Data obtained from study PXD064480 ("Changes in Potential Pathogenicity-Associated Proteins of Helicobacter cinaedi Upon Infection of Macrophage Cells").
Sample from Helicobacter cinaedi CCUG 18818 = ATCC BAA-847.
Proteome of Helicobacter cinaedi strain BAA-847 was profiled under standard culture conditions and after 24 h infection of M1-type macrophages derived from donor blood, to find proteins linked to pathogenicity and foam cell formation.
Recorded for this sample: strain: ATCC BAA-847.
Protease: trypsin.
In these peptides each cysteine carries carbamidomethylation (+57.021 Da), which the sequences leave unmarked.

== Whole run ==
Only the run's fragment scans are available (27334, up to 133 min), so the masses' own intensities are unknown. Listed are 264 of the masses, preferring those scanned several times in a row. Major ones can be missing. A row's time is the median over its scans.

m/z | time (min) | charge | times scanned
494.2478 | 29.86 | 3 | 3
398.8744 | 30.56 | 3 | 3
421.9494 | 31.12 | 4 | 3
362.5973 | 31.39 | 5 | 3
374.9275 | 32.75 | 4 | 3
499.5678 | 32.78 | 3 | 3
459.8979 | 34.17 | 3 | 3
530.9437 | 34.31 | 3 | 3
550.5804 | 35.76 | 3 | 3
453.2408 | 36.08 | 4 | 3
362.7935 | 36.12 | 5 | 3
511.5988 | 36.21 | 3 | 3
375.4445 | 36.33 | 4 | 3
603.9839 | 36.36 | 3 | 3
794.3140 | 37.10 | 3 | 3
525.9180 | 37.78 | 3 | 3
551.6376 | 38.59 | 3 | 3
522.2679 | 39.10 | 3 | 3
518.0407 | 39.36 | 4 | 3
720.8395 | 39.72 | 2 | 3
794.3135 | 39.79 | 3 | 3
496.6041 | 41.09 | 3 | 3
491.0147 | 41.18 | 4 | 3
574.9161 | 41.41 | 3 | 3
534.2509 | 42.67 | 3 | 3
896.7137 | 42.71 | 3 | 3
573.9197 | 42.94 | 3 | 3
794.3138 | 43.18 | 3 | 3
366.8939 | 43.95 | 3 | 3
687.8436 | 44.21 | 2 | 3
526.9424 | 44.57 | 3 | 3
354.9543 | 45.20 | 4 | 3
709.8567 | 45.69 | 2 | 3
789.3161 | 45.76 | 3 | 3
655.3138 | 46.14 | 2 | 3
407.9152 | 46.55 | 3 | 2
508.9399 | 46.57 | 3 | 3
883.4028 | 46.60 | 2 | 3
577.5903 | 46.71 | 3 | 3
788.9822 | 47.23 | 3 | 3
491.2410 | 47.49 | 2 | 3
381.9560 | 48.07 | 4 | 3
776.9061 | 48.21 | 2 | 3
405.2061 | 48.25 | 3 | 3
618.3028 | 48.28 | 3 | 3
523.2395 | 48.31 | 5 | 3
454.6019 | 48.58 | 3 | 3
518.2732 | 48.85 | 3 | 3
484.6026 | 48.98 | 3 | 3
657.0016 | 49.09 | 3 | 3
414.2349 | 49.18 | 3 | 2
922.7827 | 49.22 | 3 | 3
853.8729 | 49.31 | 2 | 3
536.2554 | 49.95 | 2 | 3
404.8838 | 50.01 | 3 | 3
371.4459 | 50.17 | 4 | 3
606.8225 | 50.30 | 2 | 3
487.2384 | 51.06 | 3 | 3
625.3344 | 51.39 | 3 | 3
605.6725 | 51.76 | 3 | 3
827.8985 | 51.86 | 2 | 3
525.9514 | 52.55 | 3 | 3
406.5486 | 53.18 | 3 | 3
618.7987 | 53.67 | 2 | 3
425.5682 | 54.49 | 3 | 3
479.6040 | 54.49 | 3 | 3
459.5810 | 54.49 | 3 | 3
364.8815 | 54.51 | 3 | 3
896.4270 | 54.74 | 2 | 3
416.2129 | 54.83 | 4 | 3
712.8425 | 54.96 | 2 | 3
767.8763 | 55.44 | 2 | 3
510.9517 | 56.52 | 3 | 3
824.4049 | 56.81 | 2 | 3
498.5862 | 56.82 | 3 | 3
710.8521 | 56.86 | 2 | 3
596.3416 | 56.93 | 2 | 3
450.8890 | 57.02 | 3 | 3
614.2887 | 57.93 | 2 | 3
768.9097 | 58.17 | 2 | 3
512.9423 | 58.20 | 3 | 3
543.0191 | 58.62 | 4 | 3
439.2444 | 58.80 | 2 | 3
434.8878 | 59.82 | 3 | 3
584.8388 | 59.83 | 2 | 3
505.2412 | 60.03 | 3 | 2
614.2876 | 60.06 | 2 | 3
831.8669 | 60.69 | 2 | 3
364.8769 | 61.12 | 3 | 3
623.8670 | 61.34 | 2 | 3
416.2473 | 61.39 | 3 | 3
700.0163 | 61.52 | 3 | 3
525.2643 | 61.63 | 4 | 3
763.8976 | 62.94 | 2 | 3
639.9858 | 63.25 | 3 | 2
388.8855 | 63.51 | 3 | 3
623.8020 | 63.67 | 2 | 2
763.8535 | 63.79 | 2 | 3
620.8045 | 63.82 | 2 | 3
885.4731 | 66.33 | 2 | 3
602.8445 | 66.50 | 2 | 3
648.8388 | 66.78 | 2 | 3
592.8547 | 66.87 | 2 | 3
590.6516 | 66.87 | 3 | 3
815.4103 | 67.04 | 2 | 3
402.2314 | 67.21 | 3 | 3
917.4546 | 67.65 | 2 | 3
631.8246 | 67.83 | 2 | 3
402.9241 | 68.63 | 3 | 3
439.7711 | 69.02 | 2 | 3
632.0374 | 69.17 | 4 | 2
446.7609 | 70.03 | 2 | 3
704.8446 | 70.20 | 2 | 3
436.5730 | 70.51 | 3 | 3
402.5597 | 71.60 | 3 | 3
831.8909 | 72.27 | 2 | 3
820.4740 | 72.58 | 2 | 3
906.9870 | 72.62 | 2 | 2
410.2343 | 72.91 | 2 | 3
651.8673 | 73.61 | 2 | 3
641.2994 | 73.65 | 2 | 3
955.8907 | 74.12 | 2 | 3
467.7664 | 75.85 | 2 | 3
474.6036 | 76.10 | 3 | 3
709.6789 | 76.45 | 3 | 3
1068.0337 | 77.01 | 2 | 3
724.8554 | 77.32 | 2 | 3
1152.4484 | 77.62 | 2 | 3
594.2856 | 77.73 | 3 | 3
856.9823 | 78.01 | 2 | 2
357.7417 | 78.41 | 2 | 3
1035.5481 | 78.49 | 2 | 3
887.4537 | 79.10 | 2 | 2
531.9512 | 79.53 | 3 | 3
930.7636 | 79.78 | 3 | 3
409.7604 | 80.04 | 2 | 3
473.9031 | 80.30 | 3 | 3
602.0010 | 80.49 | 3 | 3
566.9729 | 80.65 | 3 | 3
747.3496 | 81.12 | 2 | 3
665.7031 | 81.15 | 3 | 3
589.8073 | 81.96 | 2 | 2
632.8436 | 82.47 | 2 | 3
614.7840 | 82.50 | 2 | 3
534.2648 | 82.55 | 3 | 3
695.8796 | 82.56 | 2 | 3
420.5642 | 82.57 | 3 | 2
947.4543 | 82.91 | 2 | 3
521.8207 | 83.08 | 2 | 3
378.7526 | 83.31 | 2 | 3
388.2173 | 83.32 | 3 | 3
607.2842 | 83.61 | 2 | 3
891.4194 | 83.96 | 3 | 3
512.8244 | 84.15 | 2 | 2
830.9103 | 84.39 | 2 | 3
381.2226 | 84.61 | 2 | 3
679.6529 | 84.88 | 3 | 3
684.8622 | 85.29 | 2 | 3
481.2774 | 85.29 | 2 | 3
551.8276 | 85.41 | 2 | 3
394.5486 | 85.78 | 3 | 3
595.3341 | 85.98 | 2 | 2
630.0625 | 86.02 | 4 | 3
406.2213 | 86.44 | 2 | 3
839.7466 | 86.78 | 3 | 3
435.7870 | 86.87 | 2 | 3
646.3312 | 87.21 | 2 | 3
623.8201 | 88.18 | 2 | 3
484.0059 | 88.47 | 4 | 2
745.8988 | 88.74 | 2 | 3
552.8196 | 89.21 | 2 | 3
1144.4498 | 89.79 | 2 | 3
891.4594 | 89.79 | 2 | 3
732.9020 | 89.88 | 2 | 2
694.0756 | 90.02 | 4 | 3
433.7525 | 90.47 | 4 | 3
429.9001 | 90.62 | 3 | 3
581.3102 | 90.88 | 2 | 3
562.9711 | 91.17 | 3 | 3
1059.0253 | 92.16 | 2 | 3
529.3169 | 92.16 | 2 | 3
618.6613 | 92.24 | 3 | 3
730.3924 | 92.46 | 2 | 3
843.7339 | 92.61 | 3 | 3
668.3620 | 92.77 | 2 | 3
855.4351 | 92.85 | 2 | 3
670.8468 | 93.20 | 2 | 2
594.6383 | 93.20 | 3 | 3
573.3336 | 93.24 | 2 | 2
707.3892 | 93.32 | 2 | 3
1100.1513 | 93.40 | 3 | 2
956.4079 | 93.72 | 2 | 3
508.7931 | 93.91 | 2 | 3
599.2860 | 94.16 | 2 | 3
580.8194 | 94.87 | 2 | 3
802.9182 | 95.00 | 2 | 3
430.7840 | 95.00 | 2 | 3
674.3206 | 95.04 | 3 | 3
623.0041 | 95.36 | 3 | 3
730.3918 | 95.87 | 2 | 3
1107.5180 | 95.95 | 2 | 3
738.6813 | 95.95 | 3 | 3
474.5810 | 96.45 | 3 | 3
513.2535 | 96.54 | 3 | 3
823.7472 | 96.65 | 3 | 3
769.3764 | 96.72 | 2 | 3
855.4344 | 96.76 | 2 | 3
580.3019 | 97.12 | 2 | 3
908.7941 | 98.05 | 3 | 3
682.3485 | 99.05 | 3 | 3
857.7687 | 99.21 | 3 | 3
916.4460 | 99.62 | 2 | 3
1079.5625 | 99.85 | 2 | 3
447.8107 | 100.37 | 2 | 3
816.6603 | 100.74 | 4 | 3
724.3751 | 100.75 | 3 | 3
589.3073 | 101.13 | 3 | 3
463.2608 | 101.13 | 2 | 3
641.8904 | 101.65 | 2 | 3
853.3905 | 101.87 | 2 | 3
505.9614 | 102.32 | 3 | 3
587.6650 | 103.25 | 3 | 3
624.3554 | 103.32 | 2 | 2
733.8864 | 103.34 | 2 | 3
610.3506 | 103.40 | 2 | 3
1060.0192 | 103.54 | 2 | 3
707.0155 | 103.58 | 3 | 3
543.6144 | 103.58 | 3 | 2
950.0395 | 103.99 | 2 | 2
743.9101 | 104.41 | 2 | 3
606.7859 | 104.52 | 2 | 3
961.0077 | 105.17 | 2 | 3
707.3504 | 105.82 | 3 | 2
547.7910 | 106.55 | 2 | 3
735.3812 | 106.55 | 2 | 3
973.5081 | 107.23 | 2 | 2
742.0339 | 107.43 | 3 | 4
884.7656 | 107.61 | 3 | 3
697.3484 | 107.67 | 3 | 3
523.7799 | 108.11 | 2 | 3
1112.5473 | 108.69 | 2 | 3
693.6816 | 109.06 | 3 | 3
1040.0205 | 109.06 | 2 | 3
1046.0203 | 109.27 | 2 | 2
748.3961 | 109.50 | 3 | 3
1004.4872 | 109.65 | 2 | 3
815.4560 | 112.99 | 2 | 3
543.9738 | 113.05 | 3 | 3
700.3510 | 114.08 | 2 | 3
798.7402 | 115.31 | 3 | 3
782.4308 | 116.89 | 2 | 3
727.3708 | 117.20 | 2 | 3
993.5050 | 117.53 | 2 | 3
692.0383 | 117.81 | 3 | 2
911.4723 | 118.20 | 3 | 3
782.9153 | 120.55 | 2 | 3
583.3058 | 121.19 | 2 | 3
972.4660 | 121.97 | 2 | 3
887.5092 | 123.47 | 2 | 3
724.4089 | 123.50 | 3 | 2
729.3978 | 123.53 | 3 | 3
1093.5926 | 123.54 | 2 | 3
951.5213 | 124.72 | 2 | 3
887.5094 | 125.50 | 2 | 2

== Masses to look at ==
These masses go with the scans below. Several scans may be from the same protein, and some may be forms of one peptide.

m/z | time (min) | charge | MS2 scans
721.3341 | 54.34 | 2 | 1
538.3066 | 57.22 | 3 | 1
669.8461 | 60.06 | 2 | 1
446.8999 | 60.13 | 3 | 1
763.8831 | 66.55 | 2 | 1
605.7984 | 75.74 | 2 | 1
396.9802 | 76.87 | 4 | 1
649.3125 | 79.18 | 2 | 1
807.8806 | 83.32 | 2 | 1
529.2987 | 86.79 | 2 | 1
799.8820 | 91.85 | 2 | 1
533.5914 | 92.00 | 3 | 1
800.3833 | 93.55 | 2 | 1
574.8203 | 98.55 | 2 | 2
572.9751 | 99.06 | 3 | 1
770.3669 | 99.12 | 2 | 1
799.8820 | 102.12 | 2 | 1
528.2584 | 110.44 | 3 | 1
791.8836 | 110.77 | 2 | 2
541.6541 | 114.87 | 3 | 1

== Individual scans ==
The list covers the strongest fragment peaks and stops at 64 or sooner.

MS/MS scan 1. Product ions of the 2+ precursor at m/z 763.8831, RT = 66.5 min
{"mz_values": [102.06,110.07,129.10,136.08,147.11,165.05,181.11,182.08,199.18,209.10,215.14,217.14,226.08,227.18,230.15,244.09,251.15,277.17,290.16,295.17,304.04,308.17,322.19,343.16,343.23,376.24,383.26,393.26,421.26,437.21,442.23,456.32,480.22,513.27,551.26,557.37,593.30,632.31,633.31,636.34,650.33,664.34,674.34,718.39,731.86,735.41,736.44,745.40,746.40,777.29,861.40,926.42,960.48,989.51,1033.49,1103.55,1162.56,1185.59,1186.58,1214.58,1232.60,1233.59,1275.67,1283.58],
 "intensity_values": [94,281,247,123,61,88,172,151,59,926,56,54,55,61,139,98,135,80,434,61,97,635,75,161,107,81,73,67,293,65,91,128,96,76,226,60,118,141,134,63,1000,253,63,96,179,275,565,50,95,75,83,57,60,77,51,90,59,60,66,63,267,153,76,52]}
Ranked matches:
1. TKIITSESENEIY - 0.99
Source protein: Large ribosomal subunit protein uL16 (rplP, A0AAI8MLR2)
Fragment assignments: 102.06 imm. E, 136.08 imm. Y, 182.08 y1, 230.15 b2, 295.17 y2, 343.23 b3, 456.32 b4, 557.37 b5, 664.34 b12-H2O 2+, 989.51 b9, 1103.55 b10, 1214.58 b11-H2O, 1232.60 b11

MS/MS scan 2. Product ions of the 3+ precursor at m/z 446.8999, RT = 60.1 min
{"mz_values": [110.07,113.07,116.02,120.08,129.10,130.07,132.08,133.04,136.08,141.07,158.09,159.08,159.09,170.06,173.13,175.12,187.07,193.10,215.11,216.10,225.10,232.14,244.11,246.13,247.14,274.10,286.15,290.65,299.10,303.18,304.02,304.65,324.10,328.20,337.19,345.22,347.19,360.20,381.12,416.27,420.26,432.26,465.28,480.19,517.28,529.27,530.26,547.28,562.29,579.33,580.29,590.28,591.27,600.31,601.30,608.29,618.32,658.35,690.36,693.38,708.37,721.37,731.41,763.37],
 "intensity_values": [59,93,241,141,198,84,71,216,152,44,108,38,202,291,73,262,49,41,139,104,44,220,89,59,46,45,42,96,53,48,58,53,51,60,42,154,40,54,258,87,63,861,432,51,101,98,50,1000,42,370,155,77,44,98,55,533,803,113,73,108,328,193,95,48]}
Ranked matches:
1. KVGYCIADSLGR - 0.99
Source protein: 2-nitropropane dioxygenase (npd, A0AAI8ML33)
Fragment assignments: 133.04 imm. C(cam), 136.08 imm. Y, 158.09 y1-NH3, 159.08 internal AD-CO, 175.12 y1, 187.07 internal AD, 215.11 y2-NH3, 232.14 y2, 274.10 internal ADS, 304.65 b5 2+, 324.10 internal YC, 328.20 y3-NH3, 345.22 y3, 381.12 internal GYC, 432.26 y4, 480.19 internal VGYC, 529.27 y5-H2O, 547.28 y5, 580.29 a5, 590.28 b5-H2O, 600.31 y6-H2O, 608.29 b5, 618.32 y6, 693.38 a6, 721.37 b6, 731.41 y7

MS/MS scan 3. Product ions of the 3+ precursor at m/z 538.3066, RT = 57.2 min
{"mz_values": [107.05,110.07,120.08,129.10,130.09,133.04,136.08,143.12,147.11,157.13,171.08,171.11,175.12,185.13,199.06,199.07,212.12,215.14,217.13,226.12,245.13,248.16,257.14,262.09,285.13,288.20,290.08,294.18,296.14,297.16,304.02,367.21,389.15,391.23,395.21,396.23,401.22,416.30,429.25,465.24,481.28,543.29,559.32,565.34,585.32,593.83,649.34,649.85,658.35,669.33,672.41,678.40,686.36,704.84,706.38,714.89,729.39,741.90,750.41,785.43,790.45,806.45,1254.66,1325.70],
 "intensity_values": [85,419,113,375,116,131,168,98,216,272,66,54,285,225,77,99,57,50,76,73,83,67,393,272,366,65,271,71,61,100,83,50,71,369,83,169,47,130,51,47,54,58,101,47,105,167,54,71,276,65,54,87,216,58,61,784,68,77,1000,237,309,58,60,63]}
Ranked matches:
1. IALENERIEELKR - 0.99
Source protein: Uncharacterized protein (HCBAA847_1000, A0AAI8MMD6)
Fragment assignments: 157.13 a2, 175.12 y1, 185.13 b2, 416.30 y3, 585.32 y9-NH3 2+, 593.83 y9 2+, 649.34 y10-H2O 2+, 649.85 y10-H2O 2+ isotope, 658.35 y10 2+, 706.38 y11-NH3 2+, 714.89 y11 2+, 741.90 y12-NH3 2+, 750.41 y12 2+

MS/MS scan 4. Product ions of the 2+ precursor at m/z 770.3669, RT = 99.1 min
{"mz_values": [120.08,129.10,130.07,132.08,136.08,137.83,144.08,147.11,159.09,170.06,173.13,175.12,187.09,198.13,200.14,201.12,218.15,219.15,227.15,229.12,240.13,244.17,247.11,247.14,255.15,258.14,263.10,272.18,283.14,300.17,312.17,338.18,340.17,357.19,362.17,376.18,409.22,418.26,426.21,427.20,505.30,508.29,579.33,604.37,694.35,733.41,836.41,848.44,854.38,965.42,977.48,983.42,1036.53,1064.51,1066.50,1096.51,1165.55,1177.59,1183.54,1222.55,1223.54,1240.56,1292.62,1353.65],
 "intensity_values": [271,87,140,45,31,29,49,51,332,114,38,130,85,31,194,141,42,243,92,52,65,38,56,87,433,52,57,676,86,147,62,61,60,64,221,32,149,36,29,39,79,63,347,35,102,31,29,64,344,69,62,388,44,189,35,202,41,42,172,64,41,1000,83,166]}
Ranked matches:
1. WLGSLECDAVAYR - 0.99
Source protein: 2-nitropropane dioxygenase (npd, A0AAI8ML33)
Fragment assignments: 136.08 imm. Y, 159.09 imm. W, 173.13 internal SL-CO, 175.12 y1, 201.12 internal SL, 240.13 internal LGS-H2O, 258.14 internal LGS, 272.18 a2, 300.17 b2, 338.18 y2, 357.19 b3, 409.22 y3, 426.21 b4-H2O, 508.29 y4, 579.33 y5, 694.35 y6, 854.38 y7, 965.42 y8-H2O, 983.42 y8, 1096.51 y9, 1183.54 y10, 1222.55 y11-H2O, 1223.54 y11-NH3, 1240.56 y11, 1353.65 y12
Probably co-isolated: VFDLSEDEVSSIAK (2+, m/z 769.88): 147.11 y1, 218.15 y2, 247.14 b2, 362.17 b3, 418.26 y4, 505.30 y5, 604.37 y6, 733.41 y7, 848.44 y8, 977.48 y9, 1064.51 y10, 1177.59 y11, 1292.62 y12

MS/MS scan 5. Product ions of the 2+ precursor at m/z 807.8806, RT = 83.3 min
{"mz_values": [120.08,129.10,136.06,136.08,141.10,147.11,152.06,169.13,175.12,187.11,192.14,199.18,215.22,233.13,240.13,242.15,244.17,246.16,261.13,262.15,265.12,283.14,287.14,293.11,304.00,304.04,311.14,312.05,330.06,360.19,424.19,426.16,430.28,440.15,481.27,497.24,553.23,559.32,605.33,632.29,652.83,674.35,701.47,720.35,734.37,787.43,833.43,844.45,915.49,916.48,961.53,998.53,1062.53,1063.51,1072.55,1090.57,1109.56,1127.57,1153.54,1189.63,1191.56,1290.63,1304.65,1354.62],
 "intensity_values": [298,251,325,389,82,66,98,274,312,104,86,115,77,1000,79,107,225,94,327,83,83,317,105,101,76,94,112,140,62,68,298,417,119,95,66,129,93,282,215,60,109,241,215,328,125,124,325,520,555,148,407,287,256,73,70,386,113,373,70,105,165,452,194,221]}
Ranked matches:
1. M(ox)IYEM(ox)AGIDEALAR - 0.99
Source protein: Large ribosomal subunit protein uL16 (rplP, A0AAI8MLR2)
Fragment assignments: 136.08 imm. Y, 175.12 y1, 233.13 a2, 242.15 internal AGI, 246.16 y2, 261.13 b2, 360.19 b3-CH4SO, 424.19 b3, 430.28 y4, 440.15 internal YEM(ox), 553.23 b4, 559.32 y5, 674.35 y6, 734.37 y13 2+, 787.43 y7, 844.45 y8, 915.49 y9, 998.53 y10-CH4SO, 1062.53 y10, 1127.57 y11-CH4SO, 1191.56 y11, 1290.63 y12-CH4SO, 1354.62 y12

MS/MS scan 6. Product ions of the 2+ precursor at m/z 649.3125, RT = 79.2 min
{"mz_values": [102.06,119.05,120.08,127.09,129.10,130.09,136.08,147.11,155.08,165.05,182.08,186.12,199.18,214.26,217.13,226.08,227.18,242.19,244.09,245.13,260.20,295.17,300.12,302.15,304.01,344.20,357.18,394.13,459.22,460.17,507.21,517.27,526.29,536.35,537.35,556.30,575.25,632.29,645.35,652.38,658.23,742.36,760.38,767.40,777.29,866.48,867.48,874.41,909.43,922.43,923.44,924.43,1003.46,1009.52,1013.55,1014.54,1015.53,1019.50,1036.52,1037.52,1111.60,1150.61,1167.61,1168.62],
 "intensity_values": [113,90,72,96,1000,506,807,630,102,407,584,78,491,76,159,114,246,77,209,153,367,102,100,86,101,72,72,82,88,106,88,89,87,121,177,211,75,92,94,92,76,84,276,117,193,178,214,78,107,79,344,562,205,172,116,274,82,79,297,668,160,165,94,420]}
Relative to scan 1, this peptide measures about 229.14 Da lighter. Recurring here: that scan's y1 and y2. Shifted by that mass: scan 1's b4 to 227.18 (b2 here), b9 to 760.38 (b7 here), b10 to 874.41 (b8 here), b11 to 1003.46 (b9 here).
Ranked matches:
1. IITSESENEIY - 0.99
Source protein: Large ribosomal subunit protein uL16 (rplP, A0AAI8MLR2)
Fragment assignments: 102.06 imm. E, 136.08 imm. Y, 182.08 y1, 199.18 a2, 227.18 b2, 295.17 y2, 357.18 internal NEI, 460.17 internal ESEN, 526.29 b5-H2O, 742.36 b7-H2O, 760.38 b7, 874.41 b8, 1003.46 b9

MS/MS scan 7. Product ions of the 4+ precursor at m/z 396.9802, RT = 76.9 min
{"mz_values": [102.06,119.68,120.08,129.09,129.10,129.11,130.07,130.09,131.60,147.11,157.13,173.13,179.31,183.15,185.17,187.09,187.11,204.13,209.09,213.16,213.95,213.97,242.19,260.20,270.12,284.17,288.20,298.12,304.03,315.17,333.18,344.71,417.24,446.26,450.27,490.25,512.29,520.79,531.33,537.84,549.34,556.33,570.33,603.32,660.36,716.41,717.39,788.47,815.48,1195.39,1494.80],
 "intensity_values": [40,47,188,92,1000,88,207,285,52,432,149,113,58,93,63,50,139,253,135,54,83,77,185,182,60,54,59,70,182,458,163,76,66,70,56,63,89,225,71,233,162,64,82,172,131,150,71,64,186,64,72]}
Ranked matches:
1. KIALENERIEELK - 0.75
2. LVEVVYEKHEVLK - 0.10
3. something unlisted - 0.15
Source protein: Uncharacterized protein (HCBAA847_1000, A0AAI8MMD6), if the peptide is right
Fragment assignments for the first candidate: 102.06 imm. E, 129.10 y1-H2O, 129.11 imm. R, 130.09 y1-NH3, 147.11 y1, 242.19 b2, 260.20 y2

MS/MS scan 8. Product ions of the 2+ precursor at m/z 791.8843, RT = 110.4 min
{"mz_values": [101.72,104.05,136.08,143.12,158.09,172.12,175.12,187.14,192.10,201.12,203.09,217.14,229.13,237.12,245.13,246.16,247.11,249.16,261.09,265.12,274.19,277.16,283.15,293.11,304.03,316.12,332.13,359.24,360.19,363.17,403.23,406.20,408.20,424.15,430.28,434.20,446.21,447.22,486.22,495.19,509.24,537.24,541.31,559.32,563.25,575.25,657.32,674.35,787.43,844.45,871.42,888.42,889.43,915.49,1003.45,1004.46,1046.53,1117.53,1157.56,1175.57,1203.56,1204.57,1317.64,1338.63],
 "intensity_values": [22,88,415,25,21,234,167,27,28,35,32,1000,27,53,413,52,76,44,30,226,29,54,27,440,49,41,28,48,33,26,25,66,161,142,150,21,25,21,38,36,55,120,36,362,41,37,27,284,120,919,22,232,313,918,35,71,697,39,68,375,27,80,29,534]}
Relative to scan 5, the neutral mass is about 31.99 Da lighter. Recurring here: scan 5's y1, y2, y4, y5, y6, y7, y8 and y9.
Ranked matches:
1. MIYEMAGIDEALAR - 0.99
Source protein: Large ribosomal subunit protein uL16 (rplP, A0AAI8MLR2)
Fragment assignments: 104.05 imm. M, 136.08 imm. Y, 158.09 y1-NH3, 175.12 y1, 203.09 internal MA, 217.14 a2, 229.13 y2-NH3, 245.13 b2, 246.16 y2, 249.16 internal IY-CO, 261.09 internal EM, 265.12 internal YE-CO, 277.16 internal IY, 293.11 internal YE, 316.12 internal DEA, 332.13 internal EMA, 359.24 y3, 406.20 internal IYE, 408.20 b3, 424.15 internal YEM, 430.28 y4, 495.19 internal YEMA, 509.24 a4, 537.24 b4, 541.31 y5-H2O, 559.32 y5, 657.32 y6-NH3, 674.35 y6, 787.43 y7, 844.45 y8, 915.49 y9, 1046.53 y10, 1157.56 y11-H2O, 1175.57 y11, 1338.63 y12

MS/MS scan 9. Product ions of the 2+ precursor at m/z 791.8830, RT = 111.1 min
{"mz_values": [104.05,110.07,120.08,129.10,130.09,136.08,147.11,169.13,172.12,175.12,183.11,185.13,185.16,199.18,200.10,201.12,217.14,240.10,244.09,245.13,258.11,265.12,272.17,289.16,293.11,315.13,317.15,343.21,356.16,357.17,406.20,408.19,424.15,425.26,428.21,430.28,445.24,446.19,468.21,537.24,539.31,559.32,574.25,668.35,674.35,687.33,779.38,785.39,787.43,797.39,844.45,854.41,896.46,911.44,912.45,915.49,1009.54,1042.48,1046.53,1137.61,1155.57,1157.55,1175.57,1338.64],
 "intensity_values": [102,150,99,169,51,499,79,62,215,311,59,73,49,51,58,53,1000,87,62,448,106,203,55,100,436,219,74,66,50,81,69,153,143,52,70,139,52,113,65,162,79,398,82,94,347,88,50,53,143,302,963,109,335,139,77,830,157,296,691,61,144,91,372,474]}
Same precursor as scan 8. The peaks in common include scan 8's y5, y6, y7, y8, y9, y10, y11 and y12.
Ranked matches:
1. MIYEMAGIDEALAR - 0.99
Source protein: Large ribosomal subunit protein uL16 (rplP, A0AAI8MLR2)
Fragment assignments: 104.05 imm. M, 136.08 imm. Y, 175.12 y1, 185.13 internal AL, 217.14 a2, 245.13 b2, 265.12 internal YE-CO, 293.11 internal YE, 357.17 internal AGID, 406.20 internal IYE, 408.19 b3, 424.15 internal YEM, 430.28 y4, 537.24 b4, 559.32 y5, 674.35 y6, 787.43 y7, 844.45 y8, 915.49 y9, 1046.53 y10, 1175.57 y11, 1338.64 y12

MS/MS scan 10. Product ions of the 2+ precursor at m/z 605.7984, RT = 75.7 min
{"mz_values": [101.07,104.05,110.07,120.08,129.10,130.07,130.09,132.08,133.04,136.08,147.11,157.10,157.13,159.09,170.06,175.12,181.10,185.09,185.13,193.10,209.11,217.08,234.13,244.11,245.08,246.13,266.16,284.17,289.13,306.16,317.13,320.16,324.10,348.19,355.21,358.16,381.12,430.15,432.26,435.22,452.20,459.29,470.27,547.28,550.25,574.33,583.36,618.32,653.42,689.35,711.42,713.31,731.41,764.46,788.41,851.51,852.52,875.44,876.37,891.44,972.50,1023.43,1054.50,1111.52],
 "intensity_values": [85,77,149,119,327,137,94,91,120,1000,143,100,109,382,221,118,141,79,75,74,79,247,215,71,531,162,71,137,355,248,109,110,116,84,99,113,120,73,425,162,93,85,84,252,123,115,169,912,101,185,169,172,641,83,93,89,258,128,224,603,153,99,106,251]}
Relative to scan 2, this peptide measures about 128.10 Da lighter. The peaks in common include scan 2's y1, y4, y5, y6 and y7.
Ranked matches:
1. VGYCIADSLGR - 0.99
Source protein: 2-nitropropane dioxygenase (npd, A0AAI8ML33)
Fragment assignments: 129.10 a2, 133.04 imm. C(cam), 136.08 imm. Y, 157.10 b2, 175.12 y1, 320.16 b3, 381.12 internal GYC, 432.26 y4, 547.28 y5, 618.32 y6, 731.41 y7, 891.44 y8, 1054.50 y9, 1111.52 y10
Probably co-isolated: WFYYDSSNK (2+, m/z 605.27): 147.11 y1, 348.19 y3, 435.22 y4, 550.25 y5, 713.31 y6, 876.37 y7

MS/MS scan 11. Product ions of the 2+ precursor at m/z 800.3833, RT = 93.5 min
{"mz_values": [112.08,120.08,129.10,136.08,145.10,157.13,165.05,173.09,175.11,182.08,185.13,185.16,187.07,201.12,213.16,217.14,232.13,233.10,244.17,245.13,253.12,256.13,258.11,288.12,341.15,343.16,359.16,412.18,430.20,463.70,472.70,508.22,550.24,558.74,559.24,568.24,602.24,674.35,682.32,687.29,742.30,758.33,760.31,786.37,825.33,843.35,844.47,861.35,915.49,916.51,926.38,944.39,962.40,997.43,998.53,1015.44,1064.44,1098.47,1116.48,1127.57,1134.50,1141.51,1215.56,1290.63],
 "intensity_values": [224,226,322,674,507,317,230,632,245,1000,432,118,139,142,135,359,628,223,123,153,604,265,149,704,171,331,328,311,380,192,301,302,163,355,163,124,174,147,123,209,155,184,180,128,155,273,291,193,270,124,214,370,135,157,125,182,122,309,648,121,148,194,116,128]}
Ranked matches:
1. MIYEM(ox)AGIDEALAR isolated at M+1 - 0.40
2. something unlisted - 0.60
Source protein: Large ribosomal subunit protein uL16 (rplP, A0AAI8MLR2), if the peptide is right
Fragment assignments: 136.08 imm. Y, 217.14 a2, 245.13 b2, 674.35 y6, 915.49 y9, 998.53 y10-CH4SO, 1127.57 y11-CH4SO, 1290.63 y12-CH4SO

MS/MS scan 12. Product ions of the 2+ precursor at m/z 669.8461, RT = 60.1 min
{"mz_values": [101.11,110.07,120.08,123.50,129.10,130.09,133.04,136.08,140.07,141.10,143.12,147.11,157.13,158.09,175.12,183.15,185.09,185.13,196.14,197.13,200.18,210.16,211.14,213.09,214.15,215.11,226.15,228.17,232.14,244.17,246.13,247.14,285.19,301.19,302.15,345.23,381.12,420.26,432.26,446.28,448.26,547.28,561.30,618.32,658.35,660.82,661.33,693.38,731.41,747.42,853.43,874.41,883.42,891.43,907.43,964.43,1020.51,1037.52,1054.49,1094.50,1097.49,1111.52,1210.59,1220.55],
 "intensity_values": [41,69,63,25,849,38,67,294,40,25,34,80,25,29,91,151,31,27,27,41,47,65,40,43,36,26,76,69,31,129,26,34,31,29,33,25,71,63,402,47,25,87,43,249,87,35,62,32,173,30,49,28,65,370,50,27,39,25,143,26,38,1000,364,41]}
The same neutral mass as scan 2, at another charge and at about the same time. The peaks in common include scan 2's y1, y2, y3, y4, y5, y6 and y7.
Ranked matches:
1. KVGYCIADSLGR - 0.99
Source protein: 2-nitropropane dioxygenase (npd, A0AAI8ML33)
Fragment assignments: 101.11 a1, 133.04 imm. C(cam), 136.08 imm. Y, 157.13 internal IA-CO, 158.09 y1-NH3, 175.12 y1, 185.13 internal IA, 200.18 a2, 210.16 b2-H2O, 211.14 b2-NH3, 215.11 y2-NH3, 228.17 b2, 232.14 y2, 285.19 b3, 345.23 y3, 381.12 internal GYC, 420.26 a4, 432.26 y4, 448.26 b4, 547.28 y5, 618.32 y6, 661.33 precursor-NH3 2+, 731.41 y7, 874.41 y8-NH3, 891.43 y8, 907.43 b8, 1054.49 y9, 1094.50 y10-NH3, 1111.52 y10, 1210.59 y11

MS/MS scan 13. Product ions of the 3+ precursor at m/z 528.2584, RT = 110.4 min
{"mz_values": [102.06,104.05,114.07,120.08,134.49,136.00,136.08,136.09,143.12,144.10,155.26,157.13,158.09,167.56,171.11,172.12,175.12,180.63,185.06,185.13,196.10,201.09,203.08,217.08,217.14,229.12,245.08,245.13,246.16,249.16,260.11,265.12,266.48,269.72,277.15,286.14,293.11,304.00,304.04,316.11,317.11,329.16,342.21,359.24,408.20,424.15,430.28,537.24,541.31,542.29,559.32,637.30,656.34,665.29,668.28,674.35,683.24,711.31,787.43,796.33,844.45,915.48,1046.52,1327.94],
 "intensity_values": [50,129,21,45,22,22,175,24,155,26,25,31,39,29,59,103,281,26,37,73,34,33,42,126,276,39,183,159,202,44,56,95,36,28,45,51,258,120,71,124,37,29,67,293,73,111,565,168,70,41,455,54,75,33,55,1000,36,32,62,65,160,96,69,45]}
The same neutral mass as scan 8, in a different charge state and at about the same time. Shared peaks include scan 8's y3, y4, y5, y6, y7, y8, y9 and y10.
Ranked matches:
1. MIYEMAGIDEALAR - 0.99
Source protein: Large ribosomal subunit protein uL16 (rplP, A0AAI8MLR2)
Fragment assignments: 102.06 imm. E, 104.05 imm. M, 136.08 imm. Y, 143.12 internal GI-CO, 157.13 internal AL-CO, 158.09 y1-NH3, 171.11 internal GI, 175.12 y1, 185.13 internal AL, 201.09 internal EA, 203.08 internal MA, 217.08 internal DE-CO, 217.14 a2, 229.12 internal ID, 245.08 internal DE, 245.13 b2, 246.16 y2, 249.16 internal IY-CO, 260.11 internal MAG, 265.12 internal YE-CO, 277.15 internal IY, 286.14 internal GID, 293.11 internal YE, 316.11 internal DEA, 329.16 y6-NH3 2+, 342.21 y3-NH3, 359.24 y3, 408.20 b3, 424.15 internal YEM, 430.28 y4, 537.24 b4, 541.31 y5-H2O, 542.29 y5-NH3, 559.32 y5, 656.34 y6-H2O, 668.28 b5, 674.35 y6, 787.43 y7, 796.33 b7, 844.45 y8, 915.48 y9, 1046.52 y10

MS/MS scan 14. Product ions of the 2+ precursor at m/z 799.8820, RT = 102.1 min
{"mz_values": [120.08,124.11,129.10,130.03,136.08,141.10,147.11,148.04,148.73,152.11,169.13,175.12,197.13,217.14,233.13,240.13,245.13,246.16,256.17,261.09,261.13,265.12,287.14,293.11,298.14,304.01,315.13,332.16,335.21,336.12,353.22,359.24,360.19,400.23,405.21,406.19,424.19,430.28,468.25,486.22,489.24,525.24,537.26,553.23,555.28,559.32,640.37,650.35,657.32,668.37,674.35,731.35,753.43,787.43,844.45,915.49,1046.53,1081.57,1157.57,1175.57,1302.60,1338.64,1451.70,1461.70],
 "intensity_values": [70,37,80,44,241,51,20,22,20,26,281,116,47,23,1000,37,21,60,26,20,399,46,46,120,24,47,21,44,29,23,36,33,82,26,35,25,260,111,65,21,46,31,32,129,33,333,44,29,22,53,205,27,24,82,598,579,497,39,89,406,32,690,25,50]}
Relative to scan 5, the neutral mass is about 16.00 Da lighter. Recurring here: scan 5's y1, y2, y4, y5, y6, y7, y8 and y9. Moved by the same mass: that scan's y10 to 1046.53, y11 to 1175.57, y12 to 1338.64.
Ranked matches:
1. M(ox)IYEMAGIDEALAR - 0.99
Source protein: Large ribosomal subunit protein uL16 (rplP, A0AAI8MLR2)
Fragment assignments: 136.08 imm. Y, 175.12 y1, 197.13 b2-CH4SO, 233.13 a2, 246.16 y2, 256.17 internal ALA, 261.13 b2, 265.12 internal YE-CO, 293.11 internal YE, 359.24 y3, 360.19 b3-CH4SO, 424.19 b3, 430.28 y4, 489.24 b4-CH4SO, 525.24 a4, 553.23 b4, 559.32 y5, 657.32 y6-NH3, 674.35 y6, 787.43 y7, 844.45 y8, 915.49 y9, 1046.53 y10, 1157.57 y11-H2O, 1175.57 y11, 1338.64 y12

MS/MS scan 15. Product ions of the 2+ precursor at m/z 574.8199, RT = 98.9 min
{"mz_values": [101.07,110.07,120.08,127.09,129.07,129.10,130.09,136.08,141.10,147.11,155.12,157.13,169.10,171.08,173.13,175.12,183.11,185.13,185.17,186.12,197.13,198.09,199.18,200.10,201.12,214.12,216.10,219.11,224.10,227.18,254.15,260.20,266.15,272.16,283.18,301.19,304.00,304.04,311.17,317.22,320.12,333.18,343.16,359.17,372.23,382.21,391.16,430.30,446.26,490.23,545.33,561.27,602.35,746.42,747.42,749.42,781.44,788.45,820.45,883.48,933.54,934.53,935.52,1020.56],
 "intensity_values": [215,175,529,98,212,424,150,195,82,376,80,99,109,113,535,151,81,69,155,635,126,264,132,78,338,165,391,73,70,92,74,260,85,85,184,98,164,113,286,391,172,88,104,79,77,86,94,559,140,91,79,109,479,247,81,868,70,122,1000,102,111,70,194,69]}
Ranked matches:
1. GASLAFGDIGIK - 0.99
Source protein: Large ribosomal subunit protein uL16 (rplP, A0AAI8MLR2)
Fragment assignments: 101.07 a2, 120.08 imm. F, 129.07 b2, 129.10 y1-H2O, 130.09 y1-NH3, 147.11 y1, 157.13 internal LA-CO, 173.13 internal SL-CO, 183.11 internal SL-H2O, 185.13 internal LA, 198.09 b3-H2O, 201.12 internal SL, 216.10 b3, 219.11 internal AF, 254.15 internal ASL-H2O, 260.20 y2, 272.16 internal ASL, 311.17 b4-H2O, 317.22 y3, 320.12 internal FGD, 343.16 internal GDIG, 382.21 b5-H2O, 391.16 internal AFGD, 430.30 y4, 545.33 y5, 602.35 y6, 749.42 y7, 820.45 y8, 933.54 y9

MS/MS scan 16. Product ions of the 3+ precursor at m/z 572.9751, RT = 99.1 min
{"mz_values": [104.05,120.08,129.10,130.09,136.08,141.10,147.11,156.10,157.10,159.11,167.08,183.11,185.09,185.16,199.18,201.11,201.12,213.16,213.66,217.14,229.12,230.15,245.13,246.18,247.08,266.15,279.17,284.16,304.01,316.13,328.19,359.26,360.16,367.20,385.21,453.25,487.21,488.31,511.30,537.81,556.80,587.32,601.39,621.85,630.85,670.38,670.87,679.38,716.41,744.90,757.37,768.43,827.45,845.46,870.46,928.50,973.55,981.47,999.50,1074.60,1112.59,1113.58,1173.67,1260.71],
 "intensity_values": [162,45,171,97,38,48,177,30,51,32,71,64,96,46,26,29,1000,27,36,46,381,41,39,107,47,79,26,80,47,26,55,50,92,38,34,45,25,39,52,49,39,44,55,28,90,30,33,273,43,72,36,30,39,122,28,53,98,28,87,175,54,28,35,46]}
Ranked matches:
1. DLMPSVTKEDIELVK - 0.99
Source protein: 2-nitropropane dioxygenase (npd, A0AAI8ML33)
Fragment assignments: 104.05 imm. M, 129.10 y1-H2O, 130.09 y1-NH3, 147.11 y1, 157.10 internal PS-CO, 167.08 internal PS-H2O, 185.09 internal PS, 185.16 internal LV-CO, 201.12 a2, 213.16 internal LV, 217.14 internal LM-CO, 229.12 b2, 230.15 internal TK, 245.13 internal LM, 246.18 y2, 266.15 internal PSV-H2O, 284.16 internal PSV, 316.13 internal MPS, 359.26 y3, 360.16 b3, 385.21 internal PSVT, 453.25 y12 3+, 487.21 internal EDIE, 488.31 y4, 537.81 y9 2+, 601.39 y5, 621.85 y11-H2O 2+, 630.85 y11 2+, 670.38 y12-H2O 2+, 670.87 y12-NH3 2+, 679.38 y12 2+, 716.41 y6, 744.90 y13 2+, 827.45 y7-H2O, 845.46 y7, 973.55 y8, 1074.60 y9, 1173.67 y10, 1260.71 y11

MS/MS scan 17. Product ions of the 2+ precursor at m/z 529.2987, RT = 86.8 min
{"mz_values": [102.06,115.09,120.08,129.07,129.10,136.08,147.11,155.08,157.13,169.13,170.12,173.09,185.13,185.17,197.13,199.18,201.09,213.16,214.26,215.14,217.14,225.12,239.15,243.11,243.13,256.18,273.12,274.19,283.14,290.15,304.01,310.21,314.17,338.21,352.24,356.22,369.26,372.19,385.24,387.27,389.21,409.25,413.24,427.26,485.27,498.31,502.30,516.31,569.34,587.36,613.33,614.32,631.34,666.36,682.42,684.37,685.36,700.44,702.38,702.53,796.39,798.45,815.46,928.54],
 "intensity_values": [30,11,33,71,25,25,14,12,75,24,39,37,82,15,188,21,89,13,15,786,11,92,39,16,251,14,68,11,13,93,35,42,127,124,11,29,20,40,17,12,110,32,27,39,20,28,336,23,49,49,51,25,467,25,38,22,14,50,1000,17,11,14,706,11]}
Ranked matches:
1. EIIAELVRD - 0.99
Source protein: 2-nitropropane dioxygenase (npd, A0AAI8ML33)
Fragment assignments: 102.06 a1, 157.13 internal IA-CO, 173.09 internal AE-CO, 185.13 internal IA, 185.17 internal LV-CO, 201.09 internal AE, 213.16 internal LV, 215.14 a2, 225.12 b2-H2O, 243.13 b2, 256.18 internal VR, 273.12 y2-NH3, 290.15 y2, 314.17 internal IAE, 338.21 b3-H2O, 356.22 b3, 369.26 internal LVR, 372.19 y3-NH3, 389.21 y3, 409.25 b4-H2O, 413.24 internal AELV, 427.26 b4, 485.27 y4-NH3, 498.31 internal ELVR, 502.30 y4, 613.33 y5-H2O, 631.34 y5, 684.37 y6-H2O, 685.36 y6-NH3, 702.38 y6, 815.46 y7, 928.54 y8

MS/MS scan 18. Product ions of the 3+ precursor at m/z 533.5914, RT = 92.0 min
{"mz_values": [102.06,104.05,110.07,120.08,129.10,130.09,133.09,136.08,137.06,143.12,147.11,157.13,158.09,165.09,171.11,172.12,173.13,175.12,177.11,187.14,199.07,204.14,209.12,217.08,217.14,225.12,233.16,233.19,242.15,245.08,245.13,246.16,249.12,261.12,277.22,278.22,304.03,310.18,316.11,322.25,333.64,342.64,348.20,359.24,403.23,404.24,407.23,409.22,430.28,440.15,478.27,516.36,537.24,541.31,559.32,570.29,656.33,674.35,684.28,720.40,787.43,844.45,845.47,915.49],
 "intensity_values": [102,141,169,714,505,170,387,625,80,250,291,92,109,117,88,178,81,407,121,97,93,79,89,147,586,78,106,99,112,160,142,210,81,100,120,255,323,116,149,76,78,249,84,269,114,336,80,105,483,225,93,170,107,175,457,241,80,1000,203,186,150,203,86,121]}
The same neutral mass as scan 14, at another charge, but 10 min earlier. A modification may sit on another residue here, which would move the fragments between the two sites. Recurring here: that scan's y2, y3, y4, y5, y6, y7, y8 and y9.
Ranked matches:
1. MIYEM(ox)AGIDEALAR - 0.98
Source protein: Large ribosomal subunit protein uL16 (rplP, A0AAI8MLR2)
Fragment assignments: 102.06 imm. E, 104.05 imm. M, 136.08 imm. Y, 143.12 internal GI-CO, 158.09 y1-NH3, 171.11 internal GI, 175.12 y1, 217.08 internal DE-CO, 217.14 a2, 242.15 internal AGI, 245.08 internal DE, 245.13 b2, 246.16 y2, 316.11 internal DEA, 359.24 y3, 430.28 y4, 440.15 internal YEM(ox), 537.24 b4, 541.31 y5-H2O, 559.32 y5, 656.33 y6-H2O, 674.35 y6, 684.28 b5, 787.43 y7, 844.45 y8, 915.49 y9

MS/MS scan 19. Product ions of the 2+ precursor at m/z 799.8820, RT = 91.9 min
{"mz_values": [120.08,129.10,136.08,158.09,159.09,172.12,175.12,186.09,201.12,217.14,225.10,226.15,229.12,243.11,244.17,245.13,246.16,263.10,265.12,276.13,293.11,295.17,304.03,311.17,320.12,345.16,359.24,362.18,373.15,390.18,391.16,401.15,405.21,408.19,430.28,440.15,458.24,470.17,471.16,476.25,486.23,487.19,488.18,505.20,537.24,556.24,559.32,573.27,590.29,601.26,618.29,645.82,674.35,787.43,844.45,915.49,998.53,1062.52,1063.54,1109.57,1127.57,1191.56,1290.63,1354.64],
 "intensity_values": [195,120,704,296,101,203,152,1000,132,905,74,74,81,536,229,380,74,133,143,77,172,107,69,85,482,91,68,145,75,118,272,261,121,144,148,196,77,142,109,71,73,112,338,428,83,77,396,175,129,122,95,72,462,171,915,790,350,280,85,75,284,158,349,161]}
The same precursor as scan 14, but 10 min earlier. A modification may sit on another residue here, which would move the fragments between the two sites. Shared peaks include scan 14's y2, y3, y4, y5, y6, y7, y8 and y9.
Ranked matches:
1. MIYEM(ox)AGIDEALAR - 0.99
Source protein: Large ribosomal subunit protein uL16 (rplP, A0AAI8MLR2)
Fragment assignments: 136.08 imm. Y, 158.09 y1-NH3, 175.12 y1, 201.12 internal ID-CO, 217.14 a2, 229.12 internal ID, 245.13 b2, 246.16 y2, 265.12 internal YE-CO, 293.11 internal YE, 359.24 y3, 408.19 b3, 430.28 y4, 440.15 internal YEM(ox), 537.24 b4, 559.32 y5, 674.35 y6, 787.43 y7, 844.45 y8, 915.49 y9, 998.53 y10-CH4SO, 1062.52 y10, 1127.57 y11-CH4SO, 1191.56 y11, 1290.63 y12-CH4SO, 1354.64 y12

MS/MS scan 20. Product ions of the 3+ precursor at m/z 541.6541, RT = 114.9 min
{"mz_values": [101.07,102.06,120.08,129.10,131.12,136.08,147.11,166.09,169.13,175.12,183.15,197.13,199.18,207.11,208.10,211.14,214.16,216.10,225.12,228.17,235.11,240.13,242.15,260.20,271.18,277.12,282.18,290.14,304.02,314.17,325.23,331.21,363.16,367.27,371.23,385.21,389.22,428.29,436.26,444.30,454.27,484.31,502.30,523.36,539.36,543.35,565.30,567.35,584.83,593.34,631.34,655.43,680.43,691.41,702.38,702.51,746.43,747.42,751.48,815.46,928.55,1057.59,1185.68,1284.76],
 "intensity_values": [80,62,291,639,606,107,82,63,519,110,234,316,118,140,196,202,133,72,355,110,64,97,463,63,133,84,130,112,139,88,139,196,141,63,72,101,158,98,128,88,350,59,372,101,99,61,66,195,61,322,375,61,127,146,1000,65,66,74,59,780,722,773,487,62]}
Compared with scan 17, the neutral mass is about 565.36 Da heavier. The peaks in common include scan 17's y2, y3, y4, y5, y6, y7 and y8.
Ranked matches:
1. IQPVKEIIAELVRD - 0.99
Source protein: 2-nitropropane dioxygenase (npd, A0AAI8ML33)
Fragment assignments: 101.07 imm. Q, 102.06 imm. E, 169.13 internal PV-CO, 197.13 internal PV, 214.16 a2, 225.12 b2-NH3, 228.17 internal VK, 242.15 b2, 290.14 y2, 371.23 internal KEI, 389.22 y3, 454.27 internal PVKE, 484.31 internal KEII, 502.30 y4, 567.35 internal PVKEI, 584.83 y10-NH3 2+, 593.34 y10 2+, 631.34 y5, 680.43 internal PVKEII, 691.41 y12 2+, 702.38 y6, 746.43 y13-H2O 2+, 815.46 y7, 928.55 y8, 1057.59 y9, 1185.68 y10

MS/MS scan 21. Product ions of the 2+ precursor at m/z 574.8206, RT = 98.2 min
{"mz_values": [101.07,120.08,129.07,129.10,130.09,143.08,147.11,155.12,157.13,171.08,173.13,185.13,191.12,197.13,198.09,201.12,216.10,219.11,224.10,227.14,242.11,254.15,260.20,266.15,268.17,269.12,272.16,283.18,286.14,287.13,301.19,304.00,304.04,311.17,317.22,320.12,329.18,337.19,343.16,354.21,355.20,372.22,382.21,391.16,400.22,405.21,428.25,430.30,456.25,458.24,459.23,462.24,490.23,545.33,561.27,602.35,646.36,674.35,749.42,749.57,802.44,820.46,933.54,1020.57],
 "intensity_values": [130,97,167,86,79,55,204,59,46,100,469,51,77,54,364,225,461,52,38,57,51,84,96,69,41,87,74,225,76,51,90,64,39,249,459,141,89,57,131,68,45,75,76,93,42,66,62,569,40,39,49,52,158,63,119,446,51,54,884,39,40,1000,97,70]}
Same precursor as scan 15. Shared peaks include that scan's y2, y3, y4, y5, y6, y7, y8 and y9.
Ranked matches:
1. GASLAFGDIGIK - 0.99
Source protein: Large ribosomal subunit protein uL16 (rplP, A0AAI8MLR2)
Fragment assignments: 101.07 a2, 120.08 imm. F, 129.07 b2, 129.10 y1-H2O, 130.09 y1-NH3, 147.11 y1, 157.13 internal LA-CO, 173.13 internal SL-CO, 185.13 internal LA, 191.12 internal AF-CO, 198.09 b3-H2O, 201.12 internal SL, 216.10 b3, 219.11 internal AF, 254.15 internal ASL-H2O, 260.20 y2, 272.16 internal ASL, 286.14 internal GDI, 301.19 a4, 311.17 b4-H2O, 317.22 y3, 320.12 internal FGD, 329.18 b4, 343.16 internal GDIG, 372.22 a5, 382.21 b5-H2O, 391.16 internal AFGD, 400.22 b5, 430.30 y4, 545.33 y5, 602.35 y6, 749.42 y7, 802.44 y8-H2O, 820.46 y8, 933.54 y9, 1020.57 y10

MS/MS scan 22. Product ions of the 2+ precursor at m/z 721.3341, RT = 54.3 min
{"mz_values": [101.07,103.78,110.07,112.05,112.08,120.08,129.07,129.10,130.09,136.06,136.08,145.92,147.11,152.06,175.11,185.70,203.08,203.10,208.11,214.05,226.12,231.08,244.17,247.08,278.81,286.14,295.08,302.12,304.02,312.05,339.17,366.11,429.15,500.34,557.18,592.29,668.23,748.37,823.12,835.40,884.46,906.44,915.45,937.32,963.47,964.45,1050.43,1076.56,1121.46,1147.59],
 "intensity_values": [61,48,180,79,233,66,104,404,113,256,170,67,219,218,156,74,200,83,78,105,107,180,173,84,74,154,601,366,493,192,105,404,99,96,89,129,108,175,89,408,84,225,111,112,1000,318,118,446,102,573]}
Ranked matches:
1. M(ox)M(ox)ALGASGVQMGTR - 0.99
Source protein: 2-nitropropane dioxygenase (npd, A0AAI8ML33)
Fragment assignments: 101.07 imm. Q, 231.08 b2-CH4SO, 295.08 b2, 302.12 b3-CH4SO, 366.11 b3, 592.29 y5, 748.37 y7, 835.40 y8, 906.44 y9, 963.47 y10, 1076.56 y11, 1147.59 y12

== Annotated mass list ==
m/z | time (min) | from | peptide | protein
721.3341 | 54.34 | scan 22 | M(ox)M(ox)ALGASGVQMGTR | npd
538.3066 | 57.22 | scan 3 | IALENERIEELKR | Uncharacterized protein (A0AAI8MMD6)
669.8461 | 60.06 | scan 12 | KVGYCIADSLGR | npd
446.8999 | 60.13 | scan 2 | KVGYCIADSLGR | npd
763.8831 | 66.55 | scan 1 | TKIITSESENEIY | rplP
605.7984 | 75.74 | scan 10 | VGYCIADSLGR | npd
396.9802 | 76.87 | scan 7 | KIALENERIEELK (uncertain) | Uncharacterized protein (A0AAI8MMD6), if the peptide is right
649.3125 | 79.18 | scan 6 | IITSESENEIY | rplP
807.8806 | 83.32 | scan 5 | M(ox)IYEM(ox)AGIDEALAR | rplP
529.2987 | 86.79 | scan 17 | EIIAELVRD | npd
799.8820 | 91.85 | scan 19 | MIYEM(ox)AGIDEALAR | rplP
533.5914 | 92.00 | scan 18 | MIYEM(ox)AGIDEALAR | rplP
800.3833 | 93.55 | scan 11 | MIYEM(ox)AGIDEALAR isolated at M+1 (only a guess) | rplP, if the peptide is right
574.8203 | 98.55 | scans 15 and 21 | GASLAFGDIGIK | rplP
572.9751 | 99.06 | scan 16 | DLMPSVTKEDIELVK | npd
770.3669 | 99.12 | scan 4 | WLGSLECDAVAYR | npd
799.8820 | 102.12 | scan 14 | M(ox)IYEMAGIDEALAR | rplP
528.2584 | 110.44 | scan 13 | MIYEMAGIDEALAR | rplP
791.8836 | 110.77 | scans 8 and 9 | MIYEMAGIDEALAR | rplP
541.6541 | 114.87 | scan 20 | IQPVKEIIAELVRD | npd

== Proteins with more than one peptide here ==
- Scans 1, 5, 6, 8, 9, 13, 14, 15, 18, 19 and 21: 4 peptides of Large ribosomal subunit protein uL16 (rplP, A0AAI8MLR2). These scans cover residues 24-35, 102-115 and 129-141 of its 141 residues. Scan 11 may belong here too.
- Scans 2, 4, 10, 12, 16, 17, 20 and 22: 7 peptides of 2-nitropropane dioxygenase (npd, A0AAI8ML33). These scans cover residues 229-270, 314-325 and 348-361 of its 361 residues.